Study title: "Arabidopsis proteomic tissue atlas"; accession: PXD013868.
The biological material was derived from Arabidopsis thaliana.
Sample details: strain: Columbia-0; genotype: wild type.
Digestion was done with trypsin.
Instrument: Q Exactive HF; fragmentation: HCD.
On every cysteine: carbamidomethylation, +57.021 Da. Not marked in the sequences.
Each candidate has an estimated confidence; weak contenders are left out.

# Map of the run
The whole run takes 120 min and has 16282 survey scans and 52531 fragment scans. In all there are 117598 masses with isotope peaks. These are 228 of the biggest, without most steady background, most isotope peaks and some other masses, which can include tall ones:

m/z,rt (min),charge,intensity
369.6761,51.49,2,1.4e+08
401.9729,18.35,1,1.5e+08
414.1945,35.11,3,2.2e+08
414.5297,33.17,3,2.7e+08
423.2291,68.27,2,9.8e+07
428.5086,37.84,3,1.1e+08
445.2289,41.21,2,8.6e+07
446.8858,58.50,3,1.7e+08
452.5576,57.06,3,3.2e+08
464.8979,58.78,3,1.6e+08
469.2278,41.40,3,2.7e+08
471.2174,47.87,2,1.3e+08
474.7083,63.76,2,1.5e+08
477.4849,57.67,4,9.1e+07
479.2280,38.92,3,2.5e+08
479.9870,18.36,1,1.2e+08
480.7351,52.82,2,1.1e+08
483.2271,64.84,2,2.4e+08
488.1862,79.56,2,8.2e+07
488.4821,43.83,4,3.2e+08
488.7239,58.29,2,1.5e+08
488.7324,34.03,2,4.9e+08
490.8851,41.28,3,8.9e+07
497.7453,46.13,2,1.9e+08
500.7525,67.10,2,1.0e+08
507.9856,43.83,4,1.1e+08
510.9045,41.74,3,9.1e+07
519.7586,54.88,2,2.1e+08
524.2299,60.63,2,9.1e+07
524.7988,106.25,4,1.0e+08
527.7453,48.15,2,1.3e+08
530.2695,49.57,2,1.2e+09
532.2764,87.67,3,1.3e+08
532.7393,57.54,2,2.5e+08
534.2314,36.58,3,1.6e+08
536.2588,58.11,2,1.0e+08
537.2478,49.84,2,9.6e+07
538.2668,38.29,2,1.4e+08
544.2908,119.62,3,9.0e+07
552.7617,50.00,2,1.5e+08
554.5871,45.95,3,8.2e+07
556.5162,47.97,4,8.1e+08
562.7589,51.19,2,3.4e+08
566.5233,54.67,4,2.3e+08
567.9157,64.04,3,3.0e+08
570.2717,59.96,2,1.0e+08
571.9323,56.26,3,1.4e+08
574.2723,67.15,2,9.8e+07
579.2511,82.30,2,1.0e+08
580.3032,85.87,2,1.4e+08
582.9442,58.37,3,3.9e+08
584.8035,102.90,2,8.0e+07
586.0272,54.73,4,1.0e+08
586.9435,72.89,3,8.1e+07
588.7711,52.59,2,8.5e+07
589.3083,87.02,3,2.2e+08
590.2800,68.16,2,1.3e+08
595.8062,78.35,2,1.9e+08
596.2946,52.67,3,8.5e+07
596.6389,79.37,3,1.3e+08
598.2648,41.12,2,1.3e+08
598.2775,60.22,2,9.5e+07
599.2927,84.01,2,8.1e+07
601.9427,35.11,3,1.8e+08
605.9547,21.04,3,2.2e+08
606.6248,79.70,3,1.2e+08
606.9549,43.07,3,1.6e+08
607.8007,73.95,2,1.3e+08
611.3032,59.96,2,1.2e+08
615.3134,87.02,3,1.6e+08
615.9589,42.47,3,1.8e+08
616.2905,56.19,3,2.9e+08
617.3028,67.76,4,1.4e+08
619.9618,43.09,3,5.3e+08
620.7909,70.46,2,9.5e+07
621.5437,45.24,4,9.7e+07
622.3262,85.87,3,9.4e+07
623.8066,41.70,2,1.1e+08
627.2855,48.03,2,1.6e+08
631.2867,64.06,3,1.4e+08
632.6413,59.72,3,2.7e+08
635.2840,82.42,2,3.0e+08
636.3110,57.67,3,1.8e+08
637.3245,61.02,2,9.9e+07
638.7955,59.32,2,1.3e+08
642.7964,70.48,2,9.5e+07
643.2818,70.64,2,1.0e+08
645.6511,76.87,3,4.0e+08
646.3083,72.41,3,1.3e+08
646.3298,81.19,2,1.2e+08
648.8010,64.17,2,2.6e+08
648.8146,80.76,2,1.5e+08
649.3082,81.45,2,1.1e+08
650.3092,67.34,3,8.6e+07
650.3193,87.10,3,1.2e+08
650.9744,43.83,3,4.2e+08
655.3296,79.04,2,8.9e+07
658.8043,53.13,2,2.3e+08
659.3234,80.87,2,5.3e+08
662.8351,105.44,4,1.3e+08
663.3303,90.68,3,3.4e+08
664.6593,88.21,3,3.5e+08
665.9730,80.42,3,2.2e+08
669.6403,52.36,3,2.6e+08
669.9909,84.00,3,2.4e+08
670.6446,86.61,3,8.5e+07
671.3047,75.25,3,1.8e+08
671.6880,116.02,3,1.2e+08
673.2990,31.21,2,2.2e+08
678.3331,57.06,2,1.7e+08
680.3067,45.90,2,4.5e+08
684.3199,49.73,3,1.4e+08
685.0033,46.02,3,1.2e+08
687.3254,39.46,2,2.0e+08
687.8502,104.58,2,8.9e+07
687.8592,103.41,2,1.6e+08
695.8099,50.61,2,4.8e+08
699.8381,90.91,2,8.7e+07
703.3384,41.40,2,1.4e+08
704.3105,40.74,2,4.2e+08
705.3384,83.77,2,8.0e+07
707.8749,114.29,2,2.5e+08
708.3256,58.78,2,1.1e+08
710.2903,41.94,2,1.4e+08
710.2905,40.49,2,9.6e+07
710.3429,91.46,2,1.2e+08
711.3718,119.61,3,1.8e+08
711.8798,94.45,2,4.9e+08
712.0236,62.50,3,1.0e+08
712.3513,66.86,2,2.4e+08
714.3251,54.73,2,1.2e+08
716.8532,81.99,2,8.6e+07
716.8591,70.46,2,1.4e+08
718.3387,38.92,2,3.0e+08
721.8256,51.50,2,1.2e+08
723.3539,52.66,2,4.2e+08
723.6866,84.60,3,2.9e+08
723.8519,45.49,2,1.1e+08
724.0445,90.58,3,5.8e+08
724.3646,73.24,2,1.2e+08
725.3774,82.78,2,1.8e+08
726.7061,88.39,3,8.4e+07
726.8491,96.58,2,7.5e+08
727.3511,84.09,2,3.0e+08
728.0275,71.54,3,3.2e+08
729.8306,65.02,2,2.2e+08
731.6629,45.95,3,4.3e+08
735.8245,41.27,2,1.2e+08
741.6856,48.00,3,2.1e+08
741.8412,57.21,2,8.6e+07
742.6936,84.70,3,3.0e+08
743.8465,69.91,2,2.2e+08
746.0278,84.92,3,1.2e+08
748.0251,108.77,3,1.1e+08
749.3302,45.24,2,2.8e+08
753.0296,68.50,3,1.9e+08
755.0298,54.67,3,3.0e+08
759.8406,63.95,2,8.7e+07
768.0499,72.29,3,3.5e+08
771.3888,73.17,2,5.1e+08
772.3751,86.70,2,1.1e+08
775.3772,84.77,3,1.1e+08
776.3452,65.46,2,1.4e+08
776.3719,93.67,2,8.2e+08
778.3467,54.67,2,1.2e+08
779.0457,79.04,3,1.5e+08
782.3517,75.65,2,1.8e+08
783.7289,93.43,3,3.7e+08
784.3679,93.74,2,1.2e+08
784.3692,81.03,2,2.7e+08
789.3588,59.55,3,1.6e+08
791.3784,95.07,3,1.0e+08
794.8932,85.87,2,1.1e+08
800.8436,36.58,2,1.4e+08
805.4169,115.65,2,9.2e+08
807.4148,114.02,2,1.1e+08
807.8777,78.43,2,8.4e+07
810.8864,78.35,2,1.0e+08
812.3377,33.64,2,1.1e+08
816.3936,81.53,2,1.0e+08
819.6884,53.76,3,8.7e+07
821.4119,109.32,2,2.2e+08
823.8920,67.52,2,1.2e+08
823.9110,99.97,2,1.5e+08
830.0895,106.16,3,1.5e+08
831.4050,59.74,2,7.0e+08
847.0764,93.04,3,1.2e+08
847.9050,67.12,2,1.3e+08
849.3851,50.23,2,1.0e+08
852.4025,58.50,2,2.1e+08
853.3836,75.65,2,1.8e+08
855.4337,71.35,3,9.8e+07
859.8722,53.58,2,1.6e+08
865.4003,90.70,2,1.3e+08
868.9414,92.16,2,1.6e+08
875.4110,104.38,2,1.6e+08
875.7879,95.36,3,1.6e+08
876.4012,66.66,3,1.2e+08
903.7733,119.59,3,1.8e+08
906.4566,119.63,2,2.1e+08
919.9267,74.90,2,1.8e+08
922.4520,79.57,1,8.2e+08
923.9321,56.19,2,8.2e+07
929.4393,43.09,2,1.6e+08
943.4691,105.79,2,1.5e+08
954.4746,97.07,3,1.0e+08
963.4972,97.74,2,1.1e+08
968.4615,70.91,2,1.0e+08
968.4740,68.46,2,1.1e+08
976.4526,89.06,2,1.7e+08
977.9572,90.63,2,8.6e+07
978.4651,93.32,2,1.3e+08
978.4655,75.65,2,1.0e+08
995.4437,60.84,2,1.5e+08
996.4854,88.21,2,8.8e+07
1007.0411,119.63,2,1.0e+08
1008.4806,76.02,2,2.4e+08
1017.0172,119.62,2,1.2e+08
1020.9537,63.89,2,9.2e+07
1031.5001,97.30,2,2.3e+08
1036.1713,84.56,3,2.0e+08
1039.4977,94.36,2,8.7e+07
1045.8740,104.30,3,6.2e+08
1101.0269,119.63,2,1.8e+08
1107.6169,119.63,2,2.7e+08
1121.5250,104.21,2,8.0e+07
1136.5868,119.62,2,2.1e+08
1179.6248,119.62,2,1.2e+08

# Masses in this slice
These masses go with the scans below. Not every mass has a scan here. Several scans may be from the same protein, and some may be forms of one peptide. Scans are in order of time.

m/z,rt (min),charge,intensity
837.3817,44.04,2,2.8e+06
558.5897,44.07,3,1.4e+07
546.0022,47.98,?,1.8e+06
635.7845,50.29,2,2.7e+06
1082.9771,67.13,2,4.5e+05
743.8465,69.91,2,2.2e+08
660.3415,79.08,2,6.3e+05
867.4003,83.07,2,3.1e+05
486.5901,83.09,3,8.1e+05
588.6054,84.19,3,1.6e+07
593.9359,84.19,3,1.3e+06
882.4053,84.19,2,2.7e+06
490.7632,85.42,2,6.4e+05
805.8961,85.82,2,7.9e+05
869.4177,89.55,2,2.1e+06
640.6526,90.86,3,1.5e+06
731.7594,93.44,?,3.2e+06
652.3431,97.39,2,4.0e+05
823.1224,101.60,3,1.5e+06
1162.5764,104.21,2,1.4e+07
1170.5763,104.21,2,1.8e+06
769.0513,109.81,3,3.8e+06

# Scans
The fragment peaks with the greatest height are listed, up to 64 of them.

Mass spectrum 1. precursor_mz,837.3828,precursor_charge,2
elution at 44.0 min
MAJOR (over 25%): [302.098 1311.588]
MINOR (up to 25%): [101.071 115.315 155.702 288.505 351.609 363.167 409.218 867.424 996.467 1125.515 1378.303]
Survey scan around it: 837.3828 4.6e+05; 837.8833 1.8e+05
Proposed sequence: YAQWEESQKDYAR
Conf.: high, 90%
Peaks accounted for:
  409.218 y3 +YAR
  867.424 y7
  996.467 y8 +E
  1125.515 y9 +E
  1311.588 y10 +W
  363.167 b3 +YAQ
  101.071 immonium Q

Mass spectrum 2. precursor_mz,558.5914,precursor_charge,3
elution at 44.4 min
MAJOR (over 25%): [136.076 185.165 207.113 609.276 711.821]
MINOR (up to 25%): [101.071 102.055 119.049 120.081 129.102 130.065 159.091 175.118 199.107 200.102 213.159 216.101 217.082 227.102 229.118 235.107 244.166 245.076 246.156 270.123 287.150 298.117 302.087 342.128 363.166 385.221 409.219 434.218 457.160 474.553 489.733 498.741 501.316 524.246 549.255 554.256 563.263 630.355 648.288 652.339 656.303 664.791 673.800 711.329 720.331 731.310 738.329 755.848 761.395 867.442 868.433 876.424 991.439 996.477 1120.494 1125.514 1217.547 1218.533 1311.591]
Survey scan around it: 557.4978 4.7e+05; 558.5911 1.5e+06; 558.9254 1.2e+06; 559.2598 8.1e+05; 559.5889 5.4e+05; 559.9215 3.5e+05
The same neutral mass as scan 1, at another charge and at about the same time. The peaks in common include scan 1's b3, y3, y8, y9 and y10.
Proposed sequence: YAQWEESQKDYAR
Conf.: very high, 99%
Peaks accounted for:
  175.118 y1 +R
  246.156 y2 +A
  409.219 y3 +Y
  524.246 y4 +D
  652.339 y5 +K
  434.218 y7²⁺ +SQ
  996.477 y8 +E
  498.741 y8²⁺
  1125.514 y9 +E
  563.263 y9²⁺
  1311.591 y10 +W
  656.303 y10²⁺
  720.331 y11²⁺ +Q
  755.848 y12²⁺ +A
  235.107 b2 +YA
  363.166 b3 +Q
  489.733 y8-H2O²⁺
  554.256 y9-H2O²⁺
  711.329 y11-H2O²⁺
  711.821 y11-NH3²⁺
  207.113 a2
  200.102 int(AQ)
  217.082 int(ES)
  101.071 immonium Q
  102.055 immonium E
  136.076 immonium Y
  159.091 immonium W

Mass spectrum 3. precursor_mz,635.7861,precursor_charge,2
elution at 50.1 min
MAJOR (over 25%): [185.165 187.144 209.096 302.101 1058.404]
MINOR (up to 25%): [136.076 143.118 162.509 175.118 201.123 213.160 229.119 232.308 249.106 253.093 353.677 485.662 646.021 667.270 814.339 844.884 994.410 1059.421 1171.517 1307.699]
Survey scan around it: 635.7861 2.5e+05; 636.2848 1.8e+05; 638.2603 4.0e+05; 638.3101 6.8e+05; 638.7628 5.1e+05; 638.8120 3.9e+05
Proposed sequence: VIDEFDEM[Oxidation]TR
Conf.: moderate, 80%
Peaks accounted for:
  175.118 y1 +R
  667.270 y5
  814.339 y6 +F
  1058.404 y8 +DE
  213.160 b2 +VI
  994.410 y8-CH4SO
  185.165 a2

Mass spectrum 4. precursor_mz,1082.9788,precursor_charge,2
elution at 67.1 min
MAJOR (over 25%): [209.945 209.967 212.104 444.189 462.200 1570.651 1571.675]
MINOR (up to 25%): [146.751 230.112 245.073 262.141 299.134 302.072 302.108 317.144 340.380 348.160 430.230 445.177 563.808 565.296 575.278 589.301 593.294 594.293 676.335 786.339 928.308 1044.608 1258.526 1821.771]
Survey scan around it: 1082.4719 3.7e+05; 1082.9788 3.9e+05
Proposed sequence: GTAISYPTDSSEYDSPMVDK with an M+2 precursor
Conf.: high, 90%
Peaks accounted for:
  262.141 y2 +DK
  589.301 y5 +PMV
  676.335 y6 +S
  1570.651 y14
  230.112 b3 +GTA
  430.230 b5 +IS
  593.294 b6 +Y
  212.104 b3-H2O
  575.278 b6-H2O
  565.296 a6
  594.293 b6 13C

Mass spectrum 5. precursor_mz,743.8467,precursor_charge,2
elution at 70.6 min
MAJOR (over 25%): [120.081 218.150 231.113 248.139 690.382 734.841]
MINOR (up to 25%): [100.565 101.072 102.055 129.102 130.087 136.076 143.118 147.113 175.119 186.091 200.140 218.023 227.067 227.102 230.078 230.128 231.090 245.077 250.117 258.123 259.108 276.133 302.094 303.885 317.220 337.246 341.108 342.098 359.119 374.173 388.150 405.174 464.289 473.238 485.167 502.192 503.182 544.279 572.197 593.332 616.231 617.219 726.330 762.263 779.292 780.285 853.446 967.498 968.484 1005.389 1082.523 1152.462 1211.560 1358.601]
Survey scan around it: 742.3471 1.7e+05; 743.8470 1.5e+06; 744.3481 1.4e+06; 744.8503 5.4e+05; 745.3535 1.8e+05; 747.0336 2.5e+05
Proposed sequence: QFEDNYPEFVAK
Conf.: very high, 99%
Peaks accounted for:
  147.113 y1 +K
  218.150 y2 +A
  317.220 y3 +V
  464.289 y4 +F
  593.332 y5 +E
  690.382 y6 +P
  853.446 y7 +Y
  967.498 y8 +N
  1082.523 y9 +D
  1211.560 y10 +E
  1358.601 y11 +F
  276.133 b2 +QF
  405.174 b3 +E
  129.102 y1-H2O
  130.087 y1-NH3
  200.140 y2-H2O
  258.123 b2-H2O
  259.108 b2-NH3
  388.150 b3-NH3
  502.192 b4-H2O
  503.182 b4-NH3
  616.231 b5-H2O
  617.219 b5-NH3
  779.292 b6-H2O
  780.285 b6-NH3
  1005.389 b8-H2O
  1152.462 b9-H2O
  101.072 a1
  248.139 a2
  734.841 precursor-H2O²⁺
  227.067 int(ED-H2O)
  227.102 int(PE)
  230.078 int(DN)
  245.077 int(ED)
  341.108 int(EDN-H2O)
  359.119 int(EDN)
  374.173 int(PEF)
  473.238 int(PEFV)
  544.279 int(PEFVA)
  102.055 immonium E
  120.081 immonium F
  136.076 immonium Y

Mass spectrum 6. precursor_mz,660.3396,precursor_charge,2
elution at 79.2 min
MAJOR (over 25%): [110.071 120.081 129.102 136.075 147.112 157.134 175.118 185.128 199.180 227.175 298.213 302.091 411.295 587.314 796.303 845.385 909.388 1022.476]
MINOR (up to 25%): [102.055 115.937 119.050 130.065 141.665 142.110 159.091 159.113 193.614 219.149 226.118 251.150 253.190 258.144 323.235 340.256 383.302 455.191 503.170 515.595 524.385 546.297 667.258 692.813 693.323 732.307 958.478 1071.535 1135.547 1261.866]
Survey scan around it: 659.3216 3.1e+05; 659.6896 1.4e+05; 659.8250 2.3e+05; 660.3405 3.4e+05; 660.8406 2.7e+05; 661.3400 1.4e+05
Proposed sequence: ALLLLEEM[Oxidation]DEK
Conf.: very high, 99%
Peaks accounted for:
  147.112 y1 +K
  667.258 y5
  796.303 y6 +E
  909.388 y7 +L
  455.191 y7²⁺
  1022.476 y8 +L
  1135.547 y9 +L
  185.128 b2 +AL
  298.213 b3 +L
  411.295 b4 +L
  524.385 b5 +L
  129.102 y1-H2O
  258.144 y2-H2O
  732.307 y6-CH4SO
  845.385 y7-CH4SO
  958.478 y8-CH4SO
  157.134 a2
  383.302 a4
  199.180 int(LL-CO)
  227.175 int(LL)
  102.055 immonium E

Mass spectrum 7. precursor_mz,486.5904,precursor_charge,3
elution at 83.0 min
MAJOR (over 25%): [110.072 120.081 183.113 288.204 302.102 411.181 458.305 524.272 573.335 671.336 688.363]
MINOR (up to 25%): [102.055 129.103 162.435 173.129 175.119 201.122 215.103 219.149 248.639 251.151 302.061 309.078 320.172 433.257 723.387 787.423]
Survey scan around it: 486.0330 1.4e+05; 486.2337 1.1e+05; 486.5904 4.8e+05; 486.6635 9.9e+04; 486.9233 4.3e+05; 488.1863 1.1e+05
Proposed sequence: LHCIFVDN[Deamidated]GLLR
Conf.: very high, 99%
Peaks accounted for:
  175.119 y1 +R
  288.204 y2 +L
  458.305 y4 +GL
  573.335 y5 +N[Deamidated]
  688.363 y6 +D
  787.423 y7 +V
  251.151 b2 +LH
  411.181 b3 +C
  524.272 b4 +I
  671.336 b5 +F
  215.103 int(VD)
  110.072 immonium H
  120.081 immonium F

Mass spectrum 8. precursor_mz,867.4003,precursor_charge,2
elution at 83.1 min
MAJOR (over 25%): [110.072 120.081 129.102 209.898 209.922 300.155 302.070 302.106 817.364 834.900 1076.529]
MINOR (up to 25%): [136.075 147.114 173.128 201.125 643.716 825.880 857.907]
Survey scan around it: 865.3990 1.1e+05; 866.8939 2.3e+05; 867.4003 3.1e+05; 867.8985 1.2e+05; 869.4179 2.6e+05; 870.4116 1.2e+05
Proposed sequence: unassigned

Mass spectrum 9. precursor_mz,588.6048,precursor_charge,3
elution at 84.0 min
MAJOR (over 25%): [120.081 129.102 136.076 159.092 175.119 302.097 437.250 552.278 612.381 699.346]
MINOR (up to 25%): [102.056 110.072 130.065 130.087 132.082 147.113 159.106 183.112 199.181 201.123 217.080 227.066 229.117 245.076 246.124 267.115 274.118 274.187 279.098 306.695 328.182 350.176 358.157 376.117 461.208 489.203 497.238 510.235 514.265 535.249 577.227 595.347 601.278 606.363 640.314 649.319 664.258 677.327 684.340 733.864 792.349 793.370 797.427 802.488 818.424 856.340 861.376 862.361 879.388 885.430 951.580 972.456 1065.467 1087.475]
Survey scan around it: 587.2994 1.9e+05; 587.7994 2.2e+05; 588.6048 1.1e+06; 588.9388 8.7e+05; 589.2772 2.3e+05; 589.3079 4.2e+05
Proposed sequence: KSPSNYDSWFDYVR
Conf.: very high, 99%
Peaks accounted for:
  175.119 y1 +R
  274.187 y2 +V
  437.250 y3 +Y
  552.278 y4 +D
  699.346 y5 +F
  350.176 y5²⁺
  885.430 y6 +W
  972.456 y7 +S
  1087.475 y8 +D
  514.265 b5
  677.327 b6 +Y
  792.349 b7 +D
  879.388 b8 +S
  1065.467 b9 +W
  535.249 y4-NH3
  497.238 b5-NH3
  861.376 b8-H2O
  862.361 b8-NH3
  246.124 int(SW-CO)
  274.118 int(SW)
  279.098 int(YD)
  577.227 int(PSNYD)
  664.258 int(PSNYDS)
  120.081 immonium F
  136.076 immonium Y
  159.092 immonium W

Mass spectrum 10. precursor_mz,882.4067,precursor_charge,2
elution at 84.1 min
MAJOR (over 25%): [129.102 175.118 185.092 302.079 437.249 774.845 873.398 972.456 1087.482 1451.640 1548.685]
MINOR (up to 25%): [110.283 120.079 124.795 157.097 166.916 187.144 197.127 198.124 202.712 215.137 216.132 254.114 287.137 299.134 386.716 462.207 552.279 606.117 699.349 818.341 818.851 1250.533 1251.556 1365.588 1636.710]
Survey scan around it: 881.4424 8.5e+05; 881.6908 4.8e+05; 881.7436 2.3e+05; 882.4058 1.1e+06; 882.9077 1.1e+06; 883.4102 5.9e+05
Same neutral mass as scan 9, at another charge and at about the same time. Shared peaks include that scan's y1, y3, y4, y5, y7 and y8.
Proposed sequence: KSPSNYDSWFDYVR
Conf.: very high, 99%
Peaks accounted for:
  175.118 y1 +R
  437.249 y3 +YV
  552.279 y4 +D
  699.349 y5 +F
  972.456 y7 +SW
  1087.482 y8 +D
  1250.533 y9 +Y
  1451.640 y11 +SN
  1548.685 y12 +P
  774.845 y12²⁺
  818.341 y13²⁺ +S
  216.132 b2 +KS
  198.124 b2-H2O
  873.398 precursor-H2O²⁺
  157.097 int(SP-CO)
  185.092 int(SP)
  299.134 int(PSN)
  120.079 immonium F

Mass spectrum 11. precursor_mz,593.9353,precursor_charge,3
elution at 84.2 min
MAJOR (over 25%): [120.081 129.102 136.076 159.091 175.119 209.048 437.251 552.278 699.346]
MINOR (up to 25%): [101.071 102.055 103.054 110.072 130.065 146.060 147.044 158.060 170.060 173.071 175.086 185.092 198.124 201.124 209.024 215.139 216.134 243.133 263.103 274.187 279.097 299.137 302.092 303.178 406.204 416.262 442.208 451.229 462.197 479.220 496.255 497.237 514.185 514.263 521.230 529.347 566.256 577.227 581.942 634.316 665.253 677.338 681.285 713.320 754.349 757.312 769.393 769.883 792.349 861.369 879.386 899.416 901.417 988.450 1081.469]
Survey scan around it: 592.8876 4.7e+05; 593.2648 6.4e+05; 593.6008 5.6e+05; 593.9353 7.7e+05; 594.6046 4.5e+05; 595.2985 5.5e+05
Compared with scan 10, the neutral mass is about 15.99 Da heavier. Recurring here: scan 10's b2, y1, y3, y4 and y5. Shifted by that mass: that scan's y7 to 988.450.
Proposed sequence: KSPSNYDSW[Oxidation]FDYVR
Conf.: high, 90%
Peaks accounted for:
  175.119 y1 +R
  274.187 y2 +V
  437.251 y3 +Y
  552.278 y4 +D
  699.346 y5 +F
  901.417 y6 +W[Oxidation]
  988.450 y7 +S
  216.134 b2 +KS
  514.263 b5 +PSN
  792.349 b7 +YD
  879.386 b8 +S
  1081.469 b9 +W[Oxidation]
  442.208 y6-H2O²⁺
  198.124 b2-H2O
  496.255 b5-H2O
  497.237 b5-NH3
  861.369 b8-H2O
  185.092 int(SP)
  263.103 int(FD)
  279.097 int(YD)
  299.137 int(PSN)
  462.197 int(PSNY)
  577.227 int(PSNYD)
  120.081 immonium F
  136.076 immonium Y
  159.091 immonium W

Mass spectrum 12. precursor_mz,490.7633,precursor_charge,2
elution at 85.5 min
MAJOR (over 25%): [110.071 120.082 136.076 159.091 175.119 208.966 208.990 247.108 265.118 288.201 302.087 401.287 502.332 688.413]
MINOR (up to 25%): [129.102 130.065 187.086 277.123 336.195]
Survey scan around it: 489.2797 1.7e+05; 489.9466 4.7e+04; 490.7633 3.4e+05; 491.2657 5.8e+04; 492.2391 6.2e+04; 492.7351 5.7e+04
Proposed sequence: EYWTLLR
Conf.: high, 95%
Peaks accounted for:
  175.119 y1 +R
  288.201 y2 +L
  401.287 y3 +L
  502.332 y4 +T
  688.413 y5 +W
  336.195 y5-NH3²⁺
  265.118 a2
  136.076 immonium Y
  159.091 immonium W

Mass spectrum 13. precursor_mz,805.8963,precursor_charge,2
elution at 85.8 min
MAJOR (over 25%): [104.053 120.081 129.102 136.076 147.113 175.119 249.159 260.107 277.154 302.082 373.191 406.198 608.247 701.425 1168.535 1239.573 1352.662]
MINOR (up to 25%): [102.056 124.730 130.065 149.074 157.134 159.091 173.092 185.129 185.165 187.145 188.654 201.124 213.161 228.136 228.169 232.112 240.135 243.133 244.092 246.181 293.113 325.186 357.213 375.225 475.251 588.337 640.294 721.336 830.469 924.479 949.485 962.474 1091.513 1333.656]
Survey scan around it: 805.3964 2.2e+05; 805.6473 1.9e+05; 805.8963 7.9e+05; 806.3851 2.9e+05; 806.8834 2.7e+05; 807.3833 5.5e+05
Proposed sequence: YIEIELQLGNM[Oxidation]DR with an M+1 precursor
Conf.: very high, 99%
Peaks accounted for:
  175.119 y1 +R
  608.247 y5
  721.336 y6 +L
  962.474 y8 +LQ
  1091.513 y9 +E
  1333.656 y11 +EI
  277.154 b2 +YI
  406.198 b3 +E
  249.159 a2
  102.056 immonium E
  104.053 immonium M
  136.076 immonium Y

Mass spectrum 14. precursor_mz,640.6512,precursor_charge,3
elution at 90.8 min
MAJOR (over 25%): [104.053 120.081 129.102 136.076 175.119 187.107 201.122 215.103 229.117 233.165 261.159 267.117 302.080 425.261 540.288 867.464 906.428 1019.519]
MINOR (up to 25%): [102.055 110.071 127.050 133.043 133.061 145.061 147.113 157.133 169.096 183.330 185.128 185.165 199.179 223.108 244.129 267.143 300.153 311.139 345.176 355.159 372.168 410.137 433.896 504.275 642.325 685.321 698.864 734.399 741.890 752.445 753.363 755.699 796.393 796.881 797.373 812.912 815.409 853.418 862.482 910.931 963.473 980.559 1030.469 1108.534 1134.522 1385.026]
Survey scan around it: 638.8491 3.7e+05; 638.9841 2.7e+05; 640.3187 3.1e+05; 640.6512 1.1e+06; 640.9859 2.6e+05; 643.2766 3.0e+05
Proposed sequence: no peptide assigned

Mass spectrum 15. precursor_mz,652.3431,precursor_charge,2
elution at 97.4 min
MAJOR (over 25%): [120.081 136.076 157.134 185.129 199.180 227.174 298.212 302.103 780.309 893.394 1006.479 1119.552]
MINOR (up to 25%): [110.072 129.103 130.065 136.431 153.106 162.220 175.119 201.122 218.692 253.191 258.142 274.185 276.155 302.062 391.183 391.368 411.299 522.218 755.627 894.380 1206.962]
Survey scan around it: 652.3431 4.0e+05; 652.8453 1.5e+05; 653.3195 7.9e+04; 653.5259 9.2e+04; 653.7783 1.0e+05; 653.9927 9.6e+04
Relative to scan 6, the neutral mass is about 15.99 Da lighter. Shared peaks include scan 6's b2, b3 and b4. Moved by the same mass: scan 6's y6 to 780.309, y7 to 893.394, y8 to 1006.479, y9 to 1119.552.
Proposed sequence: ALLLLEEMDEK
Conf.: very high, 99%
Peaks accounted for:
  276.155 y2 +EK
  391.183 y3 +D
  522.218 y4 +M
  780.309 y6 +EE
  893.394 y7 +L
  1006.479 y8 +L
  1119.552 y9 +L
  185.129 b2 +AL
  298.212 b3 +L
  411.299 b4 +L
  129.103 y1-H2O
  258.142 y2-H2O
  157.134 a2
  199.180 int(LL-CO)
  227.174 int(LL)

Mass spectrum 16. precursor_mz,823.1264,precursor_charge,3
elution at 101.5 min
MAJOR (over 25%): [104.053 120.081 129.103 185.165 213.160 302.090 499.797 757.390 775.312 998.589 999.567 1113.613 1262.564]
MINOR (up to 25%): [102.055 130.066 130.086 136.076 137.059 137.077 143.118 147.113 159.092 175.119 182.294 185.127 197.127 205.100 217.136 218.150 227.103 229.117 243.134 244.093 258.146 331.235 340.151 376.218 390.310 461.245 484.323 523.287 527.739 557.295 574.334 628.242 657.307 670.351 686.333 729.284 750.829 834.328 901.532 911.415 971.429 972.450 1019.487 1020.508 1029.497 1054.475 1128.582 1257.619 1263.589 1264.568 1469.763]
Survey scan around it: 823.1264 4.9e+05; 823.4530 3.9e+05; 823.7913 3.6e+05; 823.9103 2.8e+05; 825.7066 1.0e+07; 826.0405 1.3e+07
Proposed sequence: IVETIKEEGIELDPELQSILAK
Conf.: high, 90%
Peaks accounted for:
  147.113 y1 +K
  218.150 y2 +A
  331.235 y3 +L
  901.532 y8
  998.589 y9 +P
  499.797 y9²⁺
  1113.613 y10 +D
  213.160 b2 +IV
  1469.763 b13
  129.103 y1-H2O
  130.086 y1-NH3
  185.165 a2
  102.055 immonium E

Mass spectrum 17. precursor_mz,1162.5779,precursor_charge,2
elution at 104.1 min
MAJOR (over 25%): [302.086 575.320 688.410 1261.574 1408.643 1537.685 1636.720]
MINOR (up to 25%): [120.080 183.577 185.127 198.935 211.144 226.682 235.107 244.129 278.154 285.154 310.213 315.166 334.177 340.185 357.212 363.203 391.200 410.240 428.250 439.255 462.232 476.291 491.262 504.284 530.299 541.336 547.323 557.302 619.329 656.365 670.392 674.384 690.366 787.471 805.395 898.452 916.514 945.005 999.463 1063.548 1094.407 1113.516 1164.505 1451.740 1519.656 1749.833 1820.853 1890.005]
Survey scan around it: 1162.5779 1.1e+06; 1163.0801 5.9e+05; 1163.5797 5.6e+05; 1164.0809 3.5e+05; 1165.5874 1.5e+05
Proposed sequence: IFSGVALVEFPTEEDAQNVMK
Conf.: very high, 99%
Peaks accounted for:
  278.154 y2 +MK
  491.262 y4 +NV
  619.329 y5 +Q
  690.366 y6 +A
  805.395 y7 +D
  1164.505 y10 +TEE
  1261.574 y11 +P
  1408.643 y12 +F
  1537.685 y13 +E
  1749.833 y15 +LV
  1820.853 y16 +A
  504.284 b5
  575.320 b6 +A
  688.410 b7 +L
  787.471 b8 +V
  916.514 b9 +E
  1519.656 y13-H2O
  557.302 b6-H2O
  670.392 b7-H2O
  476.291 a5
  547.323 a6
  185.127 int(AL)
  235.107 int(FS)
  244.129 int(SGV)
  315.166 int(SGVA)
  391.200 int(FSGV)
  120.080 immonium F

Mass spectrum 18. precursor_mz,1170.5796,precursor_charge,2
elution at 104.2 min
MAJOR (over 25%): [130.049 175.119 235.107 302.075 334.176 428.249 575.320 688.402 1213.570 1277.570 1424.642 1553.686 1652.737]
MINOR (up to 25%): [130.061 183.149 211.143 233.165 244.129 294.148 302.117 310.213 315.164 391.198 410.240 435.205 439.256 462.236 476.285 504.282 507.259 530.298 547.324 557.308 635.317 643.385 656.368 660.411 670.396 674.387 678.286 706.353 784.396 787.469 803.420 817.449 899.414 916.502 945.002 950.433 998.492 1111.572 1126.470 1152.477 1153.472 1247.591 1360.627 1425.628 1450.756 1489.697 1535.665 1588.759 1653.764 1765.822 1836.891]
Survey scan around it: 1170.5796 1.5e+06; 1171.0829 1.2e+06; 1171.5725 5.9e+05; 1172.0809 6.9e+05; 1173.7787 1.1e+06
Relative to scan 17, this peptide measures about 16.00 Da heavier. Shared peaks include that scan's b5, b6, b7, b8 and b9. Moved by the same mass: that scan's y4 to 507.259, y5 to 635.317, y6 to 706.353, y11 to 1277.570, y12 to 1424.642.
Proposed sequence: IFSGVALVEFPTEEDAQNVM[Oxidation]K
Conf.: very high, 99%
Peaks accounted for:
  294.148 y2 +M[Oxidation]K
  507.259 y4 +NV
  635.317 y5 +Q
  706.353 y6 +A
  950.433 y8 +ED
  1277.570 y11 +PTE
  1424.642 y12 +F
  1553.686 y13 +E
  1652.737 y14 +V
  1765.822 y15 +L
  1836.891 y16 +A
  504.282 b5
  575.320 b6 +A
  688.402 b7 +L
  787.469 b8 +V
  916.502 b9 +E
  1213.570 y11-CH4SO
  1535.665 y13-H2O
  557.308 b6-H2O
  670.396 b7-H2O
  233.165 a2
  476.285 a5
  547.324 a6
  660.411 a7
  235.107 int(FS)
  244.129 int(SGV)
  315.164 int(SGVA)
  391.198 int(FSGV)

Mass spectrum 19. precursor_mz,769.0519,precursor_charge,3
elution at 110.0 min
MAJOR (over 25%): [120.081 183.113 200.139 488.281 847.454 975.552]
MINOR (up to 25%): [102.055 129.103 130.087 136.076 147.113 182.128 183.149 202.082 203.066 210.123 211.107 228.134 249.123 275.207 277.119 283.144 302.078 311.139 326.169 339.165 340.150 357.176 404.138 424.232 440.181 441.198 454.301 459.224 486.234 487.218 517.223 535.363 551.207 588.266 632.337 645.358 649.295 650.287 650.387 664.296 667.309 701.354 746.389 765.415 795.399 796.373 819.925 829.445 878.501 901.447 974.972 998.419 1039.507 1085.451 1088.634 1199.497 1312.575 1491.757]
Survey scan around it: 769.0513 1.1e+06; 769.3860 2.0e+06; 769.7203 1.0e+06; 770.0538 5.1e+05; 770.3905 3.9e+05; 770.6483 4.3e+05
Proposed sequence: QVEFYFSDSNLPIDDFLKK
Conf.: very high, 99%
Peaks accounted for:
  147.113 y1 +K
  275.207 y2 +K
  535.363 y4 +FL
  650.387 y5 +D
  765.415 y6 +D
  878.501 y7 +I
  975.552 y8 +P
  488.281 y8²⁺
  1088.634 y9 +L
  645.358 y11²⁺ +SN
  1491.757 y13 +SD
  746.389 y13²⁺
  819.925 y14²⁺ +F
  901.447 y15²⁺ +Y
  1039.507 y17²⁺ +EF
  228.134 b2 +QV
  357.176 b3 +E
  667.309 b5 +FY
  129.103 y1-H2O
  130.087 y1-NH3
  210.123 b2-H2O
  211.107 b2-NH3
  339.165 b3-H2O
  340.150 b3-NH3
  486.234 b4-H2O
  487.218 b4-NH3
  649.295 b5-H2O
  650.287 b5-NH3
  796.373 b6-H2O
  998.419 b8-H2O
  1085.451 b9-H2O
  1199.497 b10-H2O
  1312.575 b11-H2O
  200.139 a2
  202.082 int(SN)
  203.066 int(SD)
  249.123 int(EF-CO)
  277.119 int(EF)
  283.144 int(FY-CO)
  311.139 int(FY)
  326.169 int(PID)
  404.138 int(SDSN)
  440.181 int(EFY)
  441.198 int(PIDD)
  588.266 int(PIDDF)
  701.354 int(PIDDFL)
  102.055 immonium E
  120.081 immonium F
  136.076 immonium Y

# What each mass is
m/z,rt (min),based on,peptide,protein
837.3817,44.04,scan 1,YAQWEESQKDYAR,Cell cycle control crn (Crooked neck) protein-like (Q8GTX9)
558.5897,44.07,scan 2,YAQWEESQKDYAR,Cell cycle control crn (Crooked neck) protein-like (Q8GTX9)
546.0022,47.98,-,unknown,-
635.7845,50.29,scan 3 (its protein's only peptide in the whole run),VIDEFDEM[Oxidation]TR (uncertain),"JAR1, if the peptide is right (rests on one peptide)"
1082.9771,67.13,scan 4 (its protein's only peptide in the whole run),GTAISYPTDSSEYDSPMVDK with an M+2 precursor,SFH5 (rests on one peptide)
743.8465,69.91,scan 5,QFEDNYPEFVAK,PATL2
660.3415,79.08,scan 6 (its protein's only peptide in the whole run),ALLLLEEM[Oxidation]DEK,At3g16010 (rests on one peptide)
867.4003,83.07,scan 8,unknown,-
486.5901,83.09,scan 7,LHCIFVDN[Deamidated]GLLR,GMP synthase [glutamine-hydrolyzing] (Q9CAD1)
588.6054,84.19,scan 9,KSPSNYDSWFDYVR,Cell cycle control crn (Crooked neck) protein-like (Q8GTX9)
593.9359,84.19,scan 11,KSPSNYDSW[Oxidation]FDYVR,Cell cycle control crn (Crooked neck) protein-like (Q8GTX9)
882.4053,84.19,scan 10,KSPSNYDSWFDYVR,Cell cycle control crn (Crooked neck) protein-like (Q8GTX9)
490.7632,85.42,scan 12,EYWTLLR,LA1
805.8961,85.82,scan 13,YIEIELQLGNM[Oxidation]DR with an M+1 precursor,Cell cycle control crn (Crooked neck) protein-like (Q8GTX9)
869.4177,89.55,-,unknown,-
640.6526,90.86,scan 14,unknown,-
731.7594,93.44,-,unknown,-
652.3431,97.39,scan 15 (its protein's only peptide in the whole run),ALLLLEEMDEK,At3g16010 (rests on one peptide)
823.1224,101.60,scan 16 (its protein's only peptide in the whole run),IVETIKEEGIELDPELQSILAK,At3g15590 (rests on one peptide)
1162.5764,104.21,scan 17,IFSGVALVEFPTEEDAQNVMK,LA1
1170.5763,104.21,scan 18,IFSGVALVEFPTEEDAQNVM[Oxidation]K,LA1
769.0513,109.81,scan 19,QVEFYFSDSNLPIDDFLKK,LA1

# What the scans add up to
- Scans 1, 2, 9, 10, 11 and 13: 3 peptides of Cell cycle control crn (Crooked neck) protein-like (Q8GTX9). These scans cover residues 98-110, 336-349 and 462-474 of its 705 residues.
- Scans 12, 17, 18 and 19: 3 peptides of La protein 1 (LA1, Q93ZV7). These scans cover residues 17-35, 156-176 and 385-391 of its 433 residues.